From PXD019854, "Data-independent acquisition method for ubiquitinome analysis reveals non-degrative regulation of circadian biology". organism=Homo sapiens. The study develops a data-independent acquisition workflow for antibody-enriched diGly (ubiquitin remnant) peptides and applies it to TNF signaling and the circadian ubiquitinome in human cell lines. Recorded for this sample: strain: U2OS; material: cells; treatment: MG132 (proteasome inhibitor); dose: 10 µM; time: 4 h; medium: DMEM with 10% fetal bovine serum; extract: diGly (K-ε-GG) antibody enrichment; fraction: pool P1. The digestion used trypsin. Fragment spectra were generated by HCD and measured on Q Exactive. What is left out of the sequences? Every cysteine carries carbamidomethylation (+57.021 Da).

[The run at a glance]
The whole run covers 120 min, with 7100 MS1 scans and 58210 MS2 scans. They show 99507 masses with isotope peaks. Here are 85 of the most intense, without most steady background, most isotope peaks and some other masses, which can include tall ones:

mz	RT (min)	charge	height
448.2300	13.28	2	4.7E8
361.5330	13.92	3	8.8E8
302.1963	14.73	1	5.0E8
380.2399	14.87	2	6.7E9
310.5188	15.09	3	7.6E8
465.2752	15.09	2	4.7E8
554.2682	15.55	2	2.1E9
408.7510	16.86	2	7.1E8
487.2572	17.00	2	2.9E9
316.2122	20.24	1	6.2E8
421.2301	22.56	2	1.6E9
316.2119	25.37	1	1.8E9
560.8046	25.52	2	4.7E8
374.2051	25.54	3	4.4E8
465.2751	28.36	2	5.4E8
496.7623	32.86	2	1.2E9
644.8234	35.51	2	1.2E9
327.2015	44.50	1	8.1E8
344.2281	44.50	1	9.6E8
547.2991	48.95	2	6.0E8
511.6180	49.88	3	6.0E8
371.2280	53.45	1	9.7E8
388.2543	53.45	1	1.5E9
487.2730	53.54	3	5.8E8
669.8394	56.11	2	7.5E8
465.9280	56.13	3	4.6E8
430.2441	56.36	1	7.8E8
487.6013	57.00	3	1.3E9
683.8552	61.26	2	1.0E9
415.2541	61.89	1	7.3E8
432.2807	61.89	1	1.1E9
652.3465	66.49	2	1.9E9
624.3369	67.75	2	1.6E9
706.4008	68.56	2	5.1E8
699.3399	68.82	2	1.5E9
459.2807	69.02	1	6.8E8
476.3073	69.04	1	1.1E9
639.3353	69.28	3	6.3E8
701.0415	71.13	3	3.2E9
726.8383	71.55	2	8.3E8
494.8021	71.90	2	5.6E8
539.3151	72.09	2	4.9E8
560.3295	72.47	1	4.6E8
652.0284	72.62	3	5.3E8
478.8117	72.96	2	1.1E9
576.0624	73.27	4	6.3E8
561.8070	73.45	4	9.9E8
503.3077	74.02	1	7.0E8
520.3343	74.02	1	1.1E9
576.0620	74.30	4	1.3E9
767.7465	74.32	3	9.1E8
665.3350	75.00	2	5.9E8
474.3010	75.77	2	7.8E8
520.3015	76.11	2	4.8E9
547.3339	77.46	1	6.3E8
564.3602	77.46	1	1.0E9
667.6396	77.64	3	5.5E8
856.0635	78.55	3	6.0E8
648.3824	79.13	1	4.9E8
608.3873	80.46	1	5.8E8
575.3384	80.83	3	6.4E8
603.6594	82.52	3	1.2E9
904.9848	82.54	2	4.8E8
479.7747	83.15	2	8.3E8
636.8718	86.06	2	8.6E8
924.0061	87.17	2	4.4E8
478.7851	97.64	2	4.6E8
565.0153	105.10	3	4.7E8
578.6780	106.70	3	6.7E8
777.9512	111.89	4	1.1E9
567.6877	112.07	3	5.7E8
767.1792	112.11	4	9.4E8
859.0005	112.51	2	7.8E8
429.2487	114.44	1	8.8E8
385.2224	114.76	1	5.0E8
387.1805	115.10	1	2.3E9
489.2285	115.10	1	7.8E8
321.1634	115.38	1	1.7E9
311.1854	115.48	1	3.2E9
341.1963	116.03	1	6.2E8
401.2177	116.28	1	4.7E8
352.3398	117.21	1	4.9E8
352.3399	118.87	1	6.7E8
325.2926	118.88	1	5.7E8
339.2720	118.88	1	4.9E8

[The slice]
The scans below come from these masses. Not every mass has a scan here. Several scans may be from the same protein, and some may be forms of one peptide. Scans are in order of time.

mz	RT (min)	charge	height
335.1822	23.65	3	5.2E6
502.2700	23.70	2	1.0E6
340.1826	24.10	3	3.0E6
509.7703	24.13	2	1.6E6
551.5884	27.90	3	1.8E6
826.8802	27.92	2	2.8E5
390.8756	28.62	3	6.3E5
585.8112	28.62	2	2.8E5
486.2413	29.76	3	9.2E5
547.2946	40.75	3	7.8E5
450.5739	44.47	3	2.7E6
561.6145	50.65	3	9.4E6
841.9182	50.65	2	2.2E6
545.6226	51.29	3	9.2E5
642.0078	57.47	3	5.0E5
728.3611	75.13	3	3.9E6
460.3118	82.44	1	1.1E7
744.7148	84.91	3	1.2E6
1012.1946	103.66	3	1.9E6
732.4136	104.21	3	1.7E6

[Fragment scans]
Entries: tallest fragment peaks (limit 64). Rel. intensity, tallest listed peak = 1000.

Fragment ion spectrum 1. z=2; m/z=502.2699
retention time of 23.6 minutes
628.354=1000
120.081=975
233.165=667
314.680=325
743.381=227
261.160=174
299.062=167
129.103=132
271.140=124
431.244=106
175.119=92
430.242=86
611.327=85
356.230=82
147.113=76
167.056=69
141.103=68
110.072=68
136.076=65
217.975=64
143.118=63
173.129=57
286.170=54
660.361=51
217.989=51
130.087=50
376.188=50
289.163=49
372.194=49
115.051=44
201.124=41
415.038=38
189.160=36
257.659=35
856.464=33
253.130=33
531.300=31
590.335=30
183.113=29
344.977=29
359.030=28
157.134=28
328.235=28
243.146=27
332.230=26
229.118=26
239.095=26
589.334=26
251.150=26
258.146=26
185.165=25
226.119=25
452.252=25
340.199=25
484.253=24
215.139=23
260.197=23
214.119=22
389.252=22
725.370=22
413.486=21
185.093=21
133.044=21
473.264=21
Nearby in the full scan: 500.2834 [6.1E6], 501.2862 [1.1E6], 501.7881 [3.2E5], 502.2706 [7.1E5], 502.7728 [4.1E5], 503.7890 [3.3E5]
Suggested sequence: FLDPK[GG]NR, 0.99
Source protein: F-actin-capping protein subunit alpha-2 (CAPZA2, P47755)
Interpreted peaks:
- 120.081: immonium F
- 175.119: y1
- 201.124: int. LD-CO
- 229.118: int. LD
- 233.165: a2
- 261.160: b2
- 289.163: y2
- 314.680: y4++
- 340.199: int. PK[GG]
- 372.194: y5++
- 376.188: b3
- 531.300: y3
- 611.327: y4-NH3
- 628.354: y4
- 725.370: y5-H2O
- 743.381: y5
- 856.464: y6

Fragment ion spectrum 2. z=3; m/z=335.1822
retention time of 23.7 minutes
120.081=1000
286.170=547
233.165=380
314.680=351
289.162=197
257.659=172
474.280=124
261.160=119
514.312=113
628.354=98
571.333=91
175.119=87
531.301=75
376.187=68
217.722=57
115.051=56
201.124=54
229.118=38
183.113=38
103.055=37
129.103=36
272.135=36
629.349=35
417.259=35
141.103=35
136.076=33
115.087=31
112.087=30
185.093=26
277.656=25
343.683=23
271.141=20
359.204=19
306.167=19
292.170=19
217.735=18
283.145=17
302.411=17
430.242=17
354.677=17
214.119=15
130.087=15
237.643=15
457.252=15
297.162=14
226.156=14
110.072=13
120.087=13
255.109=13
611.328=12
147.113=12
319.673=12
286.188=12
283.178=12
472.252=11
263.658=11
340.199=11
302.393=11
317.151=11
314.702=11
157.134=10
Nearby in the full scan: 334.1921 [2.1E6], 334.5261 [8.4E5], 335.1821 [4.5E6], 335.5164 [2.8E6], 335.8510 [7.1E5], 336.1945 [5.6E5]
Same neutral mass as scan 1, in a different charge state and at about the same time. Recurring here: scan 1's b2, b3, y1, y2, y3, y4 and y4++.
Suggested sequence: FLDPK[GG]NR, 0.98
Source protein: F-actin-capping protein subunit alpha-2 (CAPZA2, P47755)
Interpreted peaks:
- 112.087: immonium R-NH3
- 120.081: immonium F
- 175.119: y1
- 201.124: int. LD-CO
- 229.118: int. LD
- 233.165: a2
- 261.160: b2
- 272.135: y2-NH3
- 289.162: y2
- 306.167: y4-NH3++
- 314.680: y4++
- 340.199: int. PK[GG]
- 376.187: b3
- 531.301: y3
- 611.328: y4-NH3
- 628.354: y4

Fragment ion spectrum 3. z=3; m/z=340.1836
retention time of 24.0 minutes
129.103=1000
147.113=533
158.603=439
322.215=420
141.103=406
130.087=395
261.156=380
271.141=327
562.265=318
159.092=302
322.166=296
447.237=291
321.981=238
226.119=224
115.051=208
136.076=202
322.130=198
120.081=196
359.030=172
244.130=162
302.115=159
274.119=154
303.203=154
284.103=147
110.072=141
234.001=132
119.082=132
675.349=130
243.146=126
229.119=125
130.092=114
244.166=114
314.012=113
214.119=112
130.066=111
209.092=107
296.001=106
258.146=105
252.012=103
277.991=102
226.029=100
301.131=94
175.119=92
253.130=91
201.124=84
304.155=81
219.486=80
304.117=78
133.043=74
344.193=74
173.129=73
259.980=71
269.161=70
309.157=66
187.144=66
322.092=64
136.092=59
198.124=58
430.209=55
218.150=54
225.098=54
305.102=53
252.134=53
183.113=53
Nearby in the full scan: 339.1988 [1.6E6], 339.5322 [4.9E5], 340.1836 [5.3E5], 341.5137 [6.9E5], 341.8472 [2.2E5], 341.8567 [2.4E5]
Suggested sequence: TK[GG]IDWNK, 0.99
Source protein: F-actin-capping protein subunit alpha-2 (CAPZA2, P47755) (or a close relative)
Interpreted peaks:
- 129.103: y1-H2O
- 130.087: y1-NH3
- 147.113: y1
- 159.092: immonium W
- 243.146: y2-H2O
- 244.130: y2-NH3
- 261.156: y2
- 344.193: b2
- 430.209: y3-NH3
- 447.237: y3
- 562.265: y4
- 675.349: y5

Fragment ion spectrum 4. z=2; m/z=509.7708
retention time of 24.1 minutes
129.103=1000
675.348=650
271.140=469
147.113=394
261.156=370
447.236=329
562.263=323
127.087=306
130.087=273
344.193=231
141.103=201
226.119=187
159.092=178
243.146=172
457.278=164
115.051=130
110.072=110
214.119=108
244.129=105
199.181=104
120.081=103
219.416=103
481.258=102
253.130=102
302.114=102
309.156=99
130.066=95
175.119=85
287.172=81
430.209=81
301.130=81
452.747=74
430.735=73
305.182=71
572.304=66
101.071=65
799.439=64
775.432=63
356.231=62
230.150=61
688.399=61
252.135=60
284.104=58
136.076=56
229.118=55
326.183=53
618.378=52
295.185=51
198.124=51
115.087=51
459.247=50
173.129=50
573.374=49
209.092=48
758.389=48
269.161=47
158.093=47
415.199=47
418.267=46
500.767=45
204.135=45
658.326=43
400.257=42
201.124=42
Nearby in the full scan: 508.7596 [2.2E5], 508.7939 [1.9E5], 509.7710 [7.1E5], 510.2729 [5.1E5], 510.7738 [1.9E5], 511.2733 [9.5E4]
The same neutral mass as scan 3, at another charge and at about the same time. The peaks in common include scan 3's b2, y1, y2, y3, y4 and y5.
Suggested sequence: TK[GG]IDWNK, 0.99
Source protein: F-actin-capping protein subunit alpha-2 (CAPZA2, P47755) (or a close relative)
Interpreted peaks:
- 129.103: y1-H2O
- 130.087: y1-NH3
- 147.113: y1
- 159.092: immonium W
- 243.146: y2-H2O
- 244.129: y2-NH3
- 261.156: y2
- 326.183: b2-H2O
- 344.193: b2
- 415.199: int. IDW
- 430.209: y3-NH3
- 447.236: y3
- 457.278: b3
- 459.247: y6++
- 500.767: precursor-H2O++
- 562.263: y4
- 572.304: b4
- 658.326: y5-NH3
- 675.348: y5
- 758.389: b5

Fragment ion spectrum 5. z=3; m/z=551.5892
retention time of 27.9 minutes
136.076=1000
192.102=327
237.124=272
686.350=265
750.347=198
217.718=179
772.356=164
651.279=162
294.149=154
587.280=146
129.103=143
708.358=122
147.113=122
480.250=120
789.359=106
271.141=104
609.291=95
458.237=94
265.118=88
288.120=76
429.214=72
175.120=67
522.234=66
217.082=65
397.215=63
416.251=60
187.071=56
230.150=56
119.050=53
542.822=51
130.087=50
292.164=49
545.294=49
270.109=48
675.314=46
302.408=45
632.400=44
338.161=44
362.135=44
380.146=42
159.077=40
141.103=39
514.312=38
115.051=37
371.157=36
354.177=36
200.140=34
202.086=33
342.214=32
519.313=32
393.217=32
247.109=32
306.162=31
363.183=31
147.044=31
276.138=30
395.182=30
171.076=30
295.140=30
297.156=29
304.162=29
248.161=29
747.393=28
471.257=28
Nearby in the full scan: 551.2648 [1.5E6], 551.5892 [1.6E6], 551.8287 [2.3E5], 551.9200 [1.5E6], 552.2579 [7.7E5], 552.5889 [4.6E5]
Suggested sequence: YTDATSK[GG]YESVM[Oxidation]K, 0.99
Source protein: DnaJ homolog subfamily C member 3 (DNAJC3, Q13217)
Interpreted peaks:
- 129.103: y1-H2O
- 130.087: y1-NH3
- 136.076: immonium Y
- 147.113: y1
- 230.150: y2-CH4SO
- 237.124: a2
- 247.109: b2-H2O
- 265.118: b2
- 270.109: int. TDA-H2O
- 276.138: y2-H2O
- 288.120: int. TDA
- 294.149: y2
- 362.135: b3-H2O
- 380.146: b3
- 393.217: y3
- 416.251: y4-CH4SO
- 480.250: y4
- 545.294: y5-CH4SO
- 609.291: y5
- 708.358: y6-CH4SO
- 772.356: y6

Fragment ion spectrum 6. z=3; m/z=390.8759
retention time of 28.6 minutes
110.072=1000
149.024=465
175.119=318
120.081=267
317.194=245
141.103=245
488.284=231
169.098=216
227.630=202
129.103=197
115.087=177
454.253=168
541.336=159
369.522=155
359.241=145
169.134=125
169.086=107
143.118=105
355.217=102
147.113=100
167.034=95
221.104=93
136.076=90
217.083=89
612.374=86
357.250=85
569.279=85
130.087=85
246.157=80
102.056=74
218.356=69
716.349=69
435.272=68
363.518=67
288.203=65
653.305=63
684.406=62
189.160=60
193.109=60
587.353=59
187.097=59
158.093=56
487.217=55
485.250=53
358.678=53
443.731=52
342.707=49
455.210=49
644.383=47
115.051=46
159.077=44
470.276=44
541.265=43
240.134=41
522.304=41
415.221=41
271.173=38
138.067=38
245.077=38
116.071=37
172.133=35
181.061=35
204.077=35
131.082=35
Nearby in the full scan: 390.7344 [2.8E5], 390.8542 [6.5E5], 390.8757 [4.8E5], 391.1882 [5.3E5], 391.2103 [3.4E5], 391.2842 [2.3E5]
Suggested sequence: DEK[GG]PVEAIR, 0.99
Source protein: DnaJ homolog subfamily C member 3 (DNAJC3, Q13217)
Interpreted peaks:
- 102.056: immonium E
- 158.093: y1-NH3
- 175.119: y1
- 217.083: a2
- 245.077: b2
- 288.203: y2
- 342.707: y6++
- 359.241: y3
- 470.276: y4-H2O
- 487.217: b3
- 488.284: y4
- 587.353: y5
- 684.406: y6
Likely co-fragmented peptide: HM[Oxidation]GLFDHAAR [z=3] - y2 246.157, y3 317.194, y4 454.253, b4 455.210, y5 569.279, y6 716.349

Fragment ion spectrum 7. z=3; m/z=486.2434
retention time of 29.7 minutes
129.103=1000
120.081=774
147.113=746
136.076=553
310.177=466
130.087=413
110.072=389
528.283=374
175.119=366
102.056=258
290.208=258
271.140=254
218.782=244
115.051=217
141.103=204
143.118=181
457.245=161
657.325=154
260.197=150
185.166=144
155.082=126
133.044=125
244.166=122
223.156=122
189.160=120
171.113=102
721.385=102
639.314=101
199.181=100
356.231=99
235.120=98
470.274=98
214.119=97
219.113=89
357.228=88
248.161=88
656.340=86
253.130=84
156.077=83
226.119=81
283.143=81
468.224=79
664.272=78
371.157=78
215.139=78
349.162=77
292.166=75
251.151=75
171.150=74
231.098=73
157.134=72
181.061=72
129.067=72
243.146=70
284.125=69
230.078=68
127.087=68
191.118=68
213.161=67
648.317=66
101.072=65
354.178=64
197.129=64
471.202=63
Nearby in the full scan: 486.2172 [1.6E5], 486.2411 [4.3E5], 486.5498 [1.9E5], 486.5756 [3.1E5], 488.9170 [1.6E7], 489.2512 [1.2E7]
Suggested sequence: LK[GG]NDNTEAFYK, 0.99
Source protein: DnaJ homolog subfamily C member 3 (DNAJC3, Q13217)
Interpreted peaks:
- 102.056: immonium E
- 120.081: immonium F
- 129.103: y1-H2O
- 130.087: y1-NH3
- 136.076: immonium Y
- 147.113: y1
- 292.166: y2-H2O
- 310.177: y2
- 356.231: b2
- 457.245: y3
- 470.274: b3
- 528.283: y4
- 639.314: y5-H2O
- 657.325: y5

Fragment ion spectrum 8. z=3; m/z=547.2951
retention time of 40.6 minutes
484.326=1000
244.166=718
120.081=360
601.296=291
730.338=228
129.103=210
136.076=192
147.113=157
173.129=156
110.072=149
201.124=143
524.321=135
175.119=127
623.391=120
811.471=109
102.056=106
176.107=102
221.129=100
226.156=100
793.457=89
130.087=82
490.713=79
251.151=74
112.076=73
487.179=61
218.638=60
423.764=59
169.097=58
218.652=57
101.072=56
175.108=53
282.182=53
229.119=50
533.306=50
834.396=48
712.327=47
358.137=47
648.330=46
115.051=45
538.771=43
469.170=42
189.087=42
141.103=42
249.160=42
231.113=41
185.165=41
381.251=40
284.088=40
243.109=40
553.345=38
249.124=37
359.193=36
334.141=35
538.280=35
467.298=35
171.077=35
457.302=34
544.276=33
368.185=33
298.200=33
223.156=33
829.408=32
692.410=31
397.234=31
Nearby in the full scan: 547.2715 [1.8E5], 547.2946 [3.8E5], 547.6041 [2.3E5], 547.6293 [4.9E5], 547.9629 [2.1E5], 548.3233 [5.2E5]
Suggested sequence: K[GG]PALVSTVEGGQDPK, 0.99
Source protein: Protein RRP5 homolog (PDCD11, Q14690)
Interpreted peaks:
- 101.072: immonium Q
- 102.056: immonium E
- 129.103: y1-H2O
- 130.087: y1-NH3
- 147.113: y1
- 226.156: y2-H2O
- 243.109: int. GGQ
- 244.166: y2
- 282.182: int. PAL
- 358.137: int. GGQD
- 359.193: y3
- 381.251: int. PALV
- 397.234: b7-H2O++
- 524.321: b4
- 544.276: y5
- 601.296: y6
- 623.391: b5
- 692.410: b6-H2O
- 712.327: y7-H2O
- 730.338: y7
- 793.457: b7-H2O
- 811.471: b7
- 829.408: y8

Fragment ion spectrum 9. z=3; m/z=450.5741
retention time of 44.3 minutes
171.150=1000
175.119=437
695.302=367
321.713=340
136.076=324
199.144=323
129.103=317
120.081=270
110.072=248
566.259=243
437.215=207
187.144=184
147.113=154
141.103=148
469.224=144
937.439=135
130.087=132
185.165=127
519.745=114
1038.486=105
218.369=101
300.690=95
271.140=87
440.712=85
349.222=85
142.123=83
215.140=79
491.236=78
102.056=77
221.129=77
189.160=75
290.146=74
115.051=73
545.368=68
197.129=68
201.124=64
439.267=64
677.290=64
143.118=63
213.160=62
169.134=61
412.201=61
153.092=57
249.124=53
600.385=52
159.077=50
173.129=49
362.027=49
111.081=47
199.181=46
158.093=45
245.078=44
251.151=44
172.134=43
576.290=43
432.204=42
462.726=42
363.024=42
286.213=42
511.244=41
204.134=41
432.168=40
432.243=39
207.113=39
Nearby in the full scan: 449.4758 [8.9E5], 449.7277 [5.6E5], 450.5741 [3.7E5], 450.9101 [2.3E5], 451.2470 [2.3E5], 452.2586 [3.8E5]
Suggested sequence: VVLTK[GG]EEFDR, 0.99
Source protein: Protein ELYS (AHCTF1, Q8WYP5)
Interpreted peaks:
- 102.056: immonium E
- 120.081: immonium F
- 158.093: y1-NH3
- 171.150: a2
- 175.119: y1
- 185.165: int. VL-CO
- 187.144: int. LT-CO
- 197.129: int. LT-H2O
- 199.144: b2
- 213.160: int. VL
- 215.140: int. LT
- 290.146: y2
- 437.215: y3
- 469.224: y6++
- 519.745: y7++
- 566.259: y4
- 576.290: y8++
- 677.290: y5-H2O
- 695.302: y5
- 937.439: y6
- 1038.486: y7

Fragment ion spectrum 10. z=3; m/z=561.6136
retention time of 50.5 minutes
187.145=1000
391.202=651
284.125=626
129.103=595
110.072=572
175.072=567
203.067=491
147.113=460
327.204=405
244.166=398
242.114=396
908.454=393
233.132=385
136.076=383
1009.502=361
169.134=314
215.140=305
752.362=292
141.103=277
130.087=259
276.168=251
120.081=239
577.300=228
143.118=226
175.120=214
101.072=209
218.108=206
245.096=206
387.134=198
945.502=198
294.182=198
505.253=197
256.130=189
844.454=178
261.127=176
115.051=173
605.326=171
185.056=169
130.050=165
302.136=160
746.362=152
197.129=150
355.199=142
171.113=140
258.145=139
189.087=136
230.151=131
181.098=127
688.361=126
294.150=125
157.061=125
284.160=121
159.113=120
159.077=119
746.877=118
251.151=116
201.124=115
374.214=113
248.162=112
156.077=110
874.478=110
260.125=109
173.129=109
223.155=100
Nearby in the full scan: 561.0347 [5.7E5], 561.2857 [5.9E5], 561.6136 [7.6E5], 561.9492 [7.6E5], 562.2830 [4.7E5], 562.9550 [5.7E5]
Suggested sequence: DSVASTITGVM[Oxidation]DK[GG]TK, 0.99
Source protein: Perilipin-2 (PLIN2, Q99541)
Interpreted peaks:
- 129.103: y1-H2O
- 130.087: y1-NH3
- 147.113: y1
- 175.072: a2
- 185.056: b2-H2O
- 203.067: b2
- 230.151: y2-H2O
- 242.114: int. AST-H2O
- 248.162: y2
- 258.145: int. SVA
- 260.125: int. AST
- 284.125: b3-H2O
- 302.136: b3
- 505.253: y8++
- 605.326: y4
- 688.361: y5-CH4SO
- 752.362: y5
- 844.454: y7-CH4SO
- 908.454: y7
- 945.502: y8-CH4SO
- 1009.502: y8

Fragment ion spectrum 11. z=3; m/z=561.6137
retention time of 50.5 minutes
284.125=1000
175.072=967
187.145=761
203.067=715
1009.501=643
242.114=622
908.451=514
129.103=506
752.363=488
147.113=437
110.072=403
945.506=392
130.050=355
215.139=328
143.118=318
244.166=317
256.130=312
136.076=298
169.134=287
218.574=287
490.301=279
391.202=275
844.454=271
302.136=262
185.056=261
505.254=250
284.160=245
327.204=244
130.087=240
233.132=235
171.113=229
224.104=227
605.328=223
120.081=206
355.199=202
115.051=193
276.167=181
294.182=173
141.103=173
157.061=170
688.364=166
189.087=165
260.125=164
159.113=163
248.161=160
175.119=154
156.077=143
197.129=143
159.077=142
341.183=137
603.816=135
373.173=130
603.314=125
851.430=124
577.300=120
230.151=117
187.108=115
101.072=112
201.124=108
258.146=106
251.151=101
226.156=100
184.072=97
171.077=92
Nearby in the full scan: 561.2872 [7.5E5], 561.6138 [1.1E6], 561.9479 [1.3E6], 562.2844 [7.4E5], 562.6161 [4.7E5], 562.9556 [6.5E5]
Same precursor as scan 10 and at about the same time. The peaks in common include scan 10's b3, y1, y2, y4, y5, y7, y8 and y8++.
Suggested sequence: DSVASTITGVM[Oxidation]DK[GG]TK, 0.99
Source protein: Perilipin-2 (PLIN2, Q99541)
Interpreted peaks:
- 129.103: y1-H2O
- 130.087: y1-NH3
- 143.118: int. VA-CO
- 147.113: y1
- 159.077: int. AS
- 159.113: int. SV-CO
- 171.077: int. ST-H2O
- 171.113: int. VA
- 175.072: a2
- 185.056: b2-H2O
- 187.108: int. SV
- 187.145: int. TI-CO
- 189.087: int. ST
- 197.129: int. TI-H2O
- 203.067: b2
- 215.139: int. TI
- 230.151: y2-H2O
- 242.114: int. AST-H2O
- 248.161: y2
- 258.146: int. SVA
- 260.125: int. AST
- 284.125: b3-H2O
- 302.136: b3
- 373.173: b4
- 490.301: y3
- 505.254: y8++
- 603.314: y10-H2O++
- 603.816: y10-H2O++ 13C
- 605.328: y4
- 688.364: y5-CH4SO
- 752.363: y5
- 844.454: y7-CH4SO
- 851.430: y6
- 908.451: y7
- 945.506: y8-CH4SO
- 1009.501: y8

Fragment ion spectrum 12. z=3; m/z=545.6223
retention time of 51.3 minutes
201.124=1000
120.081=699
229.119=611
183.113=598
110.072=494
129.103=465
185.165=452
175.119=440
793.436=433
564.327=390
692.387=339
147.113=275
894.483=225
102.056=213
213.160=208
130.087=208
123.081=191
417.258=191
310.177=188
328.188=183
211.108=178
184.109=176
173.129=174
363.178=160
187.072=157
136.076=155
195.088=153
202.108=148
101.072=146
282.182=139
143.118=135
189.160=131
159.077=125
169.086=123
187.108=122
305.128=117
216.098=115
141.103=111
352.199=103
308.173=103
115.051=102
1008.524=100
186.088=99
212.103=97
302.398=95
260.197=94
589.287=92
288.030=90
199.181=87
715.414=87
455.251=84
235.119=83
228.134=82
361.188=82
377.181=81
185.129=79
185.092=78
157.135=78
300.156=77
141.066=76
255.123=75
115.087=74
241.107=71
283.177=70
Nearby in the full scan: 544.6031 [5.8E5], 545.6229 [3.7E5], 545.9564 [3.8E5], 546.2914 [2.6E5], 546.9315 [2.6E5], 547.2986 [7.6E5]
Suggested sequence: EVVLDANTTQFK[GG]R, 0.99
Source protein: 1-phosphatidylinositol 4,5-bisphosphate phosphodiesterase beta-3 (PLCB3, Q01970)
Interpreted peaks:
- 101.072: immonium Q
- 102.056: a1
- 120.081: immonium F
- 159.077: int. DA-CO
- 175.119: y1
- 185.165: int. VL-CO
- 186.088: int. AN
- 187.072: int. DA
- 201.124: a2
- 211.108: b2-H2O
- 213.160: int. VL
- 216.098: int. NT
- 229.119: b2
- 300.156: int. LDA
- 310.177: b3-H2O
- 328.188: b3
- 377.181: int. TQF
- 417.258: y2
- 564.327: y3
- 589.287: y9-NH3++
- 692.387: y4
- 793.436: y5
- 894.483: y6
- 1008.524: y7

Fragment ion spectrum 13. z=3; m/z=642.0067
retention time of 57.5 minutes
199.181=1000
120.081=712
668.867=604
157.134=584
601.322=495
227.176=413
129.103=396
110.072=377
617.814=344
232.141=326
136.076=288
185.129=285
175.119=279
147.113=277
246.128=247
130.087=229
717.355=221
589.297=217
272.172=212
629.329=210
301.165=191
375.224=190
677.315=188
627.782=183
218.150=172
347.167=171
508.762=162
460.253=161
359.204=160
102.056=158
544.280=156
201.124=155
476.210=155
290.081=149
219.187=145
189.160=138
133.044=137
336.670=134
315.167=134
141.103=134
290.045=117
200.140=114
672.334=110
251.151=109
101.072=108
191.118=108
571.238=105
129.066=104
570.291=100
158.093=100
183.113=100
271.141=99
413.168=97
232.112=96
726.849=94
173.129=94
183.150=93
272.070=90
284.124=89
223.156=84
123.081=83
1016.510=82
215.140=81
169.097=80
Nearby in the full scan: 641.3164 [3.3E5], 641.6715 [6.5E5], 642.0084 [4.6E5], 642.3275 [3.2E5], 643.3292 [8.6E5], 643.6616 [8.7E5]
Suggested sequence: ALECLPSK[GG]EHVDVIAK isolated at M+1, 0.65
Source protein: Protein RRP5 homolog (PDCD11, Q14690), if the peptide is right
Interpreted peaks:
- 102.056: immonium E
- 110.072: immonium H
- 129.103: y1-H2O
- 130.087: y1-NH3
- 133.044: immonium C(cam)
- 147.113: y1
- 157.134: a2
- 185.129: b2
- 200.140: y2-H2O
- 201.124: y2-NH3
- 218.150: y2
- 668.867: y11++

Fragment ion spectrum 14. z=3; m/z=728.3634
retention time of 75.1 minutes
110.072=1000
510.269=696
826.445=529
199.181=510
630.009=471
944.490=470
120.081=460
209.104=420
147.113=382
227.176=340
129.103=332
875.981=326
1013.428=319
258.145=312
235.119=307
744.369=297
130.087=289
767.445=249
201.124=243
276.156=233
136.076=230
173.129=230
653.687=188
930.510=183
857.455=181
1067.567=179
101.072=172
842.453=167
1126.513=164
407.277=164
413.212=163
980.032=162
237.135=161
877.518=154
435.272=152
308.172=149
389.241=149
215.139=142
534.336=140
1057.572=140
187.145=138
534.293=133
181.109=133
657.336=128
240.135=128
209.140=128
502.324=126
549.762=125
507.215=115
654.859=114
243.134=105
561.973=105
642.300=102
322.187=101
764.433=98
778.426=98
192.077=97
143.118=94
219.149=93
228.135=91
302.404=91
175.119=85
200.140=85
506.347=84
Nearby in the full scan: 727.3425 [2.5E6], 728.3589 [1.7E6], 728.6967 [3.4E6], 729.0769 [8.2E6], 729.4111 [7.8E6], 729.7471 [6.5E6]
Suggested sequence: VFGHSGGPCGGLLSLSFPHEK, 0.99
Source protein: Rho guanine nucleotide exchange factor 39 (ARHGEF39, Q8N4T4)
Interpreted peaks:
- 110.072: immonium H
- 120.081: immonium F
- 129.103: y1-H2O
- 130.087: y1-NH3
- 147.113: y1
- 219.149: a2
- 228.135: int. GGL
- 258.145: y2-H2O
- 276.156: y2
- 413.212: y3
- 507.215: b11++
- 510.269: y4
- 642.300: b7
- 657.336: y5
- 744.369: y6
- 857.455: y7
- 944.490: y8
- 1013.428: b11
- 1057.572: y9
- 1126.513: b12
Likely co-fragmented peptide: LLAHVTLELQHYHQLLEK [z=3] - b2 227.176, y3 389.241, b4 435.272, y4 502.324, y6 767.445, b8 877.518, y7 930.510, y8 1067.567

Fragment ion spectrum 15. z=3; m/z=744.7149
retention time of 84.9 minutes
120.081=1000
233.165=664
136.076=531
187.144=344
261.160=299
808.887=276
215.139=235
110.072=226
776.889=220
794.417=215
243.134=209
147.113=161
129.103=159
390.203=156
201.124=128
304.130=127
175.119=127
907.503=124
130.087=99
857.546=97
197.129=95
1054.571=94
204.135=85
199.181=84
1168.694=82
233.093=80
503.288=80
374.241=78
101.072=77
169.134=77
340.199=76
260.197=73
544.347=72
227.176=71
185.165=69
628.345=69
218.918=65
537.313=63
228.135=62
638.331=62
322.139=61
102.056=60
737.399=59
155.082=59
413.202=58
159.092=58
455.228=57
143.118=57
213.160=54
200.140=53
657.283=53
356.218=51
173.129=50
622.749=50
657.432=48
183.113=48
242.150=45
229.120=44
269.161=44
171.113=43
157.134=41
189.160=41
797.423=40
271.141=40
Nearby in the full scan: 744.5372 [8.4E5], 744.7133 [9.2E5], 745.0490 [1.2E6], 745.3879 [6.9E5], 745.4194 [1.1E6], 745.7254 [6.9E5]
Suggested sequence: FLELLPK[GG]DSDYYNM[Oxidation]LLK, 0.99
Source protein: AP-2 complex subunit beta (AP2B1, P63010)
Interpreted peaks:
- 102.056: immonium E
- 120.081: immonium F
- 129.103: y1-H2O
- 130.087: y1-NH3
- 136.076: immonium Y
- 147.113: y1
- 187.144: y3++
- 199.181: int. LL-CO
- 215.139: int. LE-CO
- 227.176: int. LL
- 233.165: a2
- 243.134: int. LE
- 260.197: y2
- 261.160: b2
- 340.199: int. PK[GG]
- 356.218: int. LEL
- 390.203: b3
- 455.228: int. PK[GG]D
- 503.288: b4
- 657.283: int. PK[GG]DSD
- 776.889: y12-CH4SO++
- 797.423: y6
- 808.887: y12++

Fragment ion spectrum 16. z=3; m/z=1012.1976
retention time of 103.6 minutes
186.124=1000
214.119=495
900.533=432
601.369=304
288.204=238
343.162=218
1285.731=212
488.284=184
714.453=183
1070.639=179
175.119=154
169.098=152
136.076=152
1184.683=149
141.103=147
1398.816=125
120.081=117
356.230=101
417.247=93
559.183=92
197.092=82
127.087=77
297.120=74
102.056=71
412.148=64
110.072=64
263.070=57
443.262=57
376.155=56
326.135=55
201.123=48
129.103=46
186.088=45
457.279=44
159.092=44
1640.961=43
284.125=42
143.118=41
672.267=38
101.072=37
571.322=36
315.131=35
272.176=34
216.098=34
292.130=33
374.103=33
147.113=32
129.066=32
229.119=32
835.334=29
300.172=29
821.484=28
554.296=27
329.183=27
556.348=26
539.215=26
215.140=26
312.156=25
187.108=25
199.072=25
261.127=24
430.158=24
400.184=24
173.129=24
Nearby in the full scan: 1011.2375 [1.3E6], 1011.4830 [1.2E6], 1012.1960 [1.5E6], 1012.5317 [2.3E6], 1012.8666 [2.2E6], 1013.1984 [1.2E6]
Suggested sequence: NVEGQDM[Oxidation]LYQSLK[GG]LTNGIWILAELR, 0.99
Source protein: AP-2 complex subunit beta (AP2B1, P63010)
Interpreted peaks:
- 101.072: immonium Q
- 102.056: immonium E
- 136.076: immonium Y
- 159.092: immonium W
- 173.129: int. SL-CO
- 175.119: y1
- 186.088: int. GQ
- 186.124: a2
- 197.092: b2-NH3
- 201.123: int. SL
- 214.119: b2
- 215.140: int. LT
- 216.098: int. QS
- 229.119: int. VE
- 261.127: int. M[Oxidation]L
- 263.070: int. DM[Oxidation]
- 272.176: int. IW-CO
- 288.204: y2
- 292.130: int. YQ
- 297.120: int. EGQ-H2O
- 300.172: int. IW
- 315.131: int. EGQ
- 326.135: b3-NH3
- 329.183: int. QSL
- 343.162: b3
- 356.230: int. LK[GG]
- 376.155: int. DM[Oxidation]L
- 400.184: b4
- 417.247: y3
- 430.158: int. EGQD
- 443.262: int. SLK[GG]
- 457.279: int. K[GG]LT
- 488.284: y4
- 539.215: int. DM[Oxidation]LY
- 556.348: int. SLK[GG]L
- 571.322: int. QSLK[GG]
- 601.369: y5
- 714.453: y6
- 900.533: y7
- 1070.639: y9
- 1184.683: y10
- 1285.731: y11
- 1398.816: y12
- 1640.961: y13

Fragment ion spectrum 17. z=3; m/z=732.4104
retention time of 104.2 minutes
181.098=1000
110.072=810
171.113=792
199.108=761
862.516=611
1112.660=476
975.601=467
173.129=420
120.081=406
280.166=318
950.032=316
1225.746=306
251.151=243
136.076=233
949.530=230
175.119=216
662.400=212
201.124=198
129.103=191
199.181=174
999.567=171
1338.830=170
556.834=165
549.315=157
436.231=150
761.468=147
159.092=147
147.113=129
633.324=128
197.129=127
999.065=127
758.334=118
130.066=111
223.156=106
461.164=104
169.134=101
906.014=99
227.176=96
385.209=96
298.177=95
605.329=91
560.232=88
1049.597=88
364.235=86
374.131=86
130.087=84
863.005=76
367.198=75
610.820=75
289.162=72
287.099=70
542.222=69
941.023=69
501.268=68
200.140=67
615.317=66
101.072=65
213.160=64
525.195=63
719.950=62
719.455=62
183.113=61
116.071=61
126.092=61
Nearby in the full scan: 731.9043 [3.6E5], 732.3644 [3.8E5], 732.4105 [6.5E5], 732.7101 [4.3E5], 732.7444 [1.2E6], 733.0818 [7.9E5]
Suggested sequence: PTVSSGNDVILHLTVLLFNR, 0.99
Source protein: Protein ELYS (AHCTF1, Q8WYP5)
Interpreted peaks:
- 110.072: immonium H
- 120.081: immonium F
- 171.113: a2
- 173.129: int. TV-CO
- 175.119: y1
- 181.098: b2-H2O
- 183.113: int. TV-H2O
- 199.108: b2
- 199.181: int. IL-CO
- 201.124: int. TV
- 213.160: int. VI
- 223.156: int. LH-CO
- 227.176: int. IL
- 251.151: int. LH
- 280.166: b3-H2O
- 287.099: int. GND
- 289.162: y2
- 298.177: b3
- 364.235: int. ILH
- 367.198: b4-H2O
- 374.131: int. SGND
- 385.209: b4
- 436.231: y3
- 549.315: y4
- 556.834: y9++
- 610.820: b12++
- 662.400: y5
- 719.455: y12++
- 719.950: y12++ 13C
- 758.334: b8
- 761.468: y6
- 862.516: y7
- 906.014: y16++
- 941.023: y17-NH3++
- 949.530: y17++
- 950.032: y17++ 13C
- 975.601: y8
- 999.065: y18++
- 999.567: y18++ 13C
- 1049.597: y19++
- 1112.660: y9
- 1225.746: y10
- 1338.830: y11

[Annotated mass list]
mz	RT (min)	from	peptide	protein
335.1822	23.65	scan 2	FLDPK[GG]NR	CAPZA2
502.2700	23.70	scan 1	FLDPK[GG]NR	CAPZA2
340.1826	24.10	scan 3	TK[GG]IDWNK	CAPZA2 (or a close relative)
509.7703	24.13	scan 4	TK[GG]IDWNK	CAPZA2 (or a close relative)
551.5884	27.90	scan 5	YTDATSK[GG]YESVM[Oxidation]K	DNAJC3
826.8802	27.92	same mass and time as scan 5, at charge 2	YTDATSK[GG]YESVM[Oxidation]K	DNAJC3
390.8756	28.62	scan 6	DEK[GG]PVEAIR	DNAJC3
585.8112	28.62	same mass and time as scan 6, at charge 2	DEK[GG]PVEAIR	DNAJC3
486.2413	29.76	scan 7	LK[GG]NDNTEAFYK	DNAJC3
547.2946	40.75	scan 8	K[GG]PALVSTVEGGQDPK	PDCD11
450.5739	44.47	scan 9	VVLTK[GG]EEFDR	AHCTF1
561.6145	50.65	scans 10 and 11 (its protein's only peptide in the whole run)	DSVASTITGVM[Oxidation]DK[GG]TK	PLIN2 (rests on one peptide)
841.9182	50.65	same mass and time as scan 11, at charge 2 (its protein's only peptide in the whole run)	DSVASTITGVM[Oxidation]DK[GG]TK	PLIN2 (rests on one peptide)
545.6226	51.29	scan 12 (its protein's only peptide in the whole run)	EVVLDANTTQFK[GG]R	PLCB3 (rests on one peptide)
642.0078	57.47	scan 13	ALECLPSK[GG]EHVDVIAK isolated at M+1 (uncertain)	PDCD11, if the peptide is right
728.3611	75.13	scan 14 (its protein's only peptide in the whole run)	VFGHSGGPCGGLLSLSFPHEK	ARHGEF39 (rests on one peptide)
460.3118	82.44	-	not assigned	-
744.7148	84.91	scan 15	FLELLPK[GG]DSDYYNM[Oxidation]LLK	AP2B1
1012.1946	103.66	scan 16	NVEGQDM[Oxidation]LYQSLK[GG]LTNGIWILAELR	AP2B1
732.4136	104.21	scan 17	PTVSSGNDVILHLTVLLFNR	AHCTF1

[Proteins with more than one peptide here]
- Scans 1, 2, 3 and 4: 2 peptides of F-actin-capping protein subunit alpha-2 (CAPZA2, P47755). These scans cover residues 87-93 and 267-273 of its 286 residues. 1 of the peptides could also come from a close relative.
- Scans 5, 6 and 7: 3 peptides of DnaJ homolog subfamily C member 3 (DNAJC3, Q13217). These scans cover residues 217-227, 284-296 and 319-327 of its 504 residues.
- Scans 9 and 17: 2 peptides of Protein ELYS (AHCTF1, Q8WYP5). These scans cover residues 591-600 and 868-887 of its 2266 residues.
- Scans 15 and 16: 2 peptides of AP-2 complex subunit beta (AP2B1, P63010). These scans cover residues 266-282 and 880-904 of its 937 residues.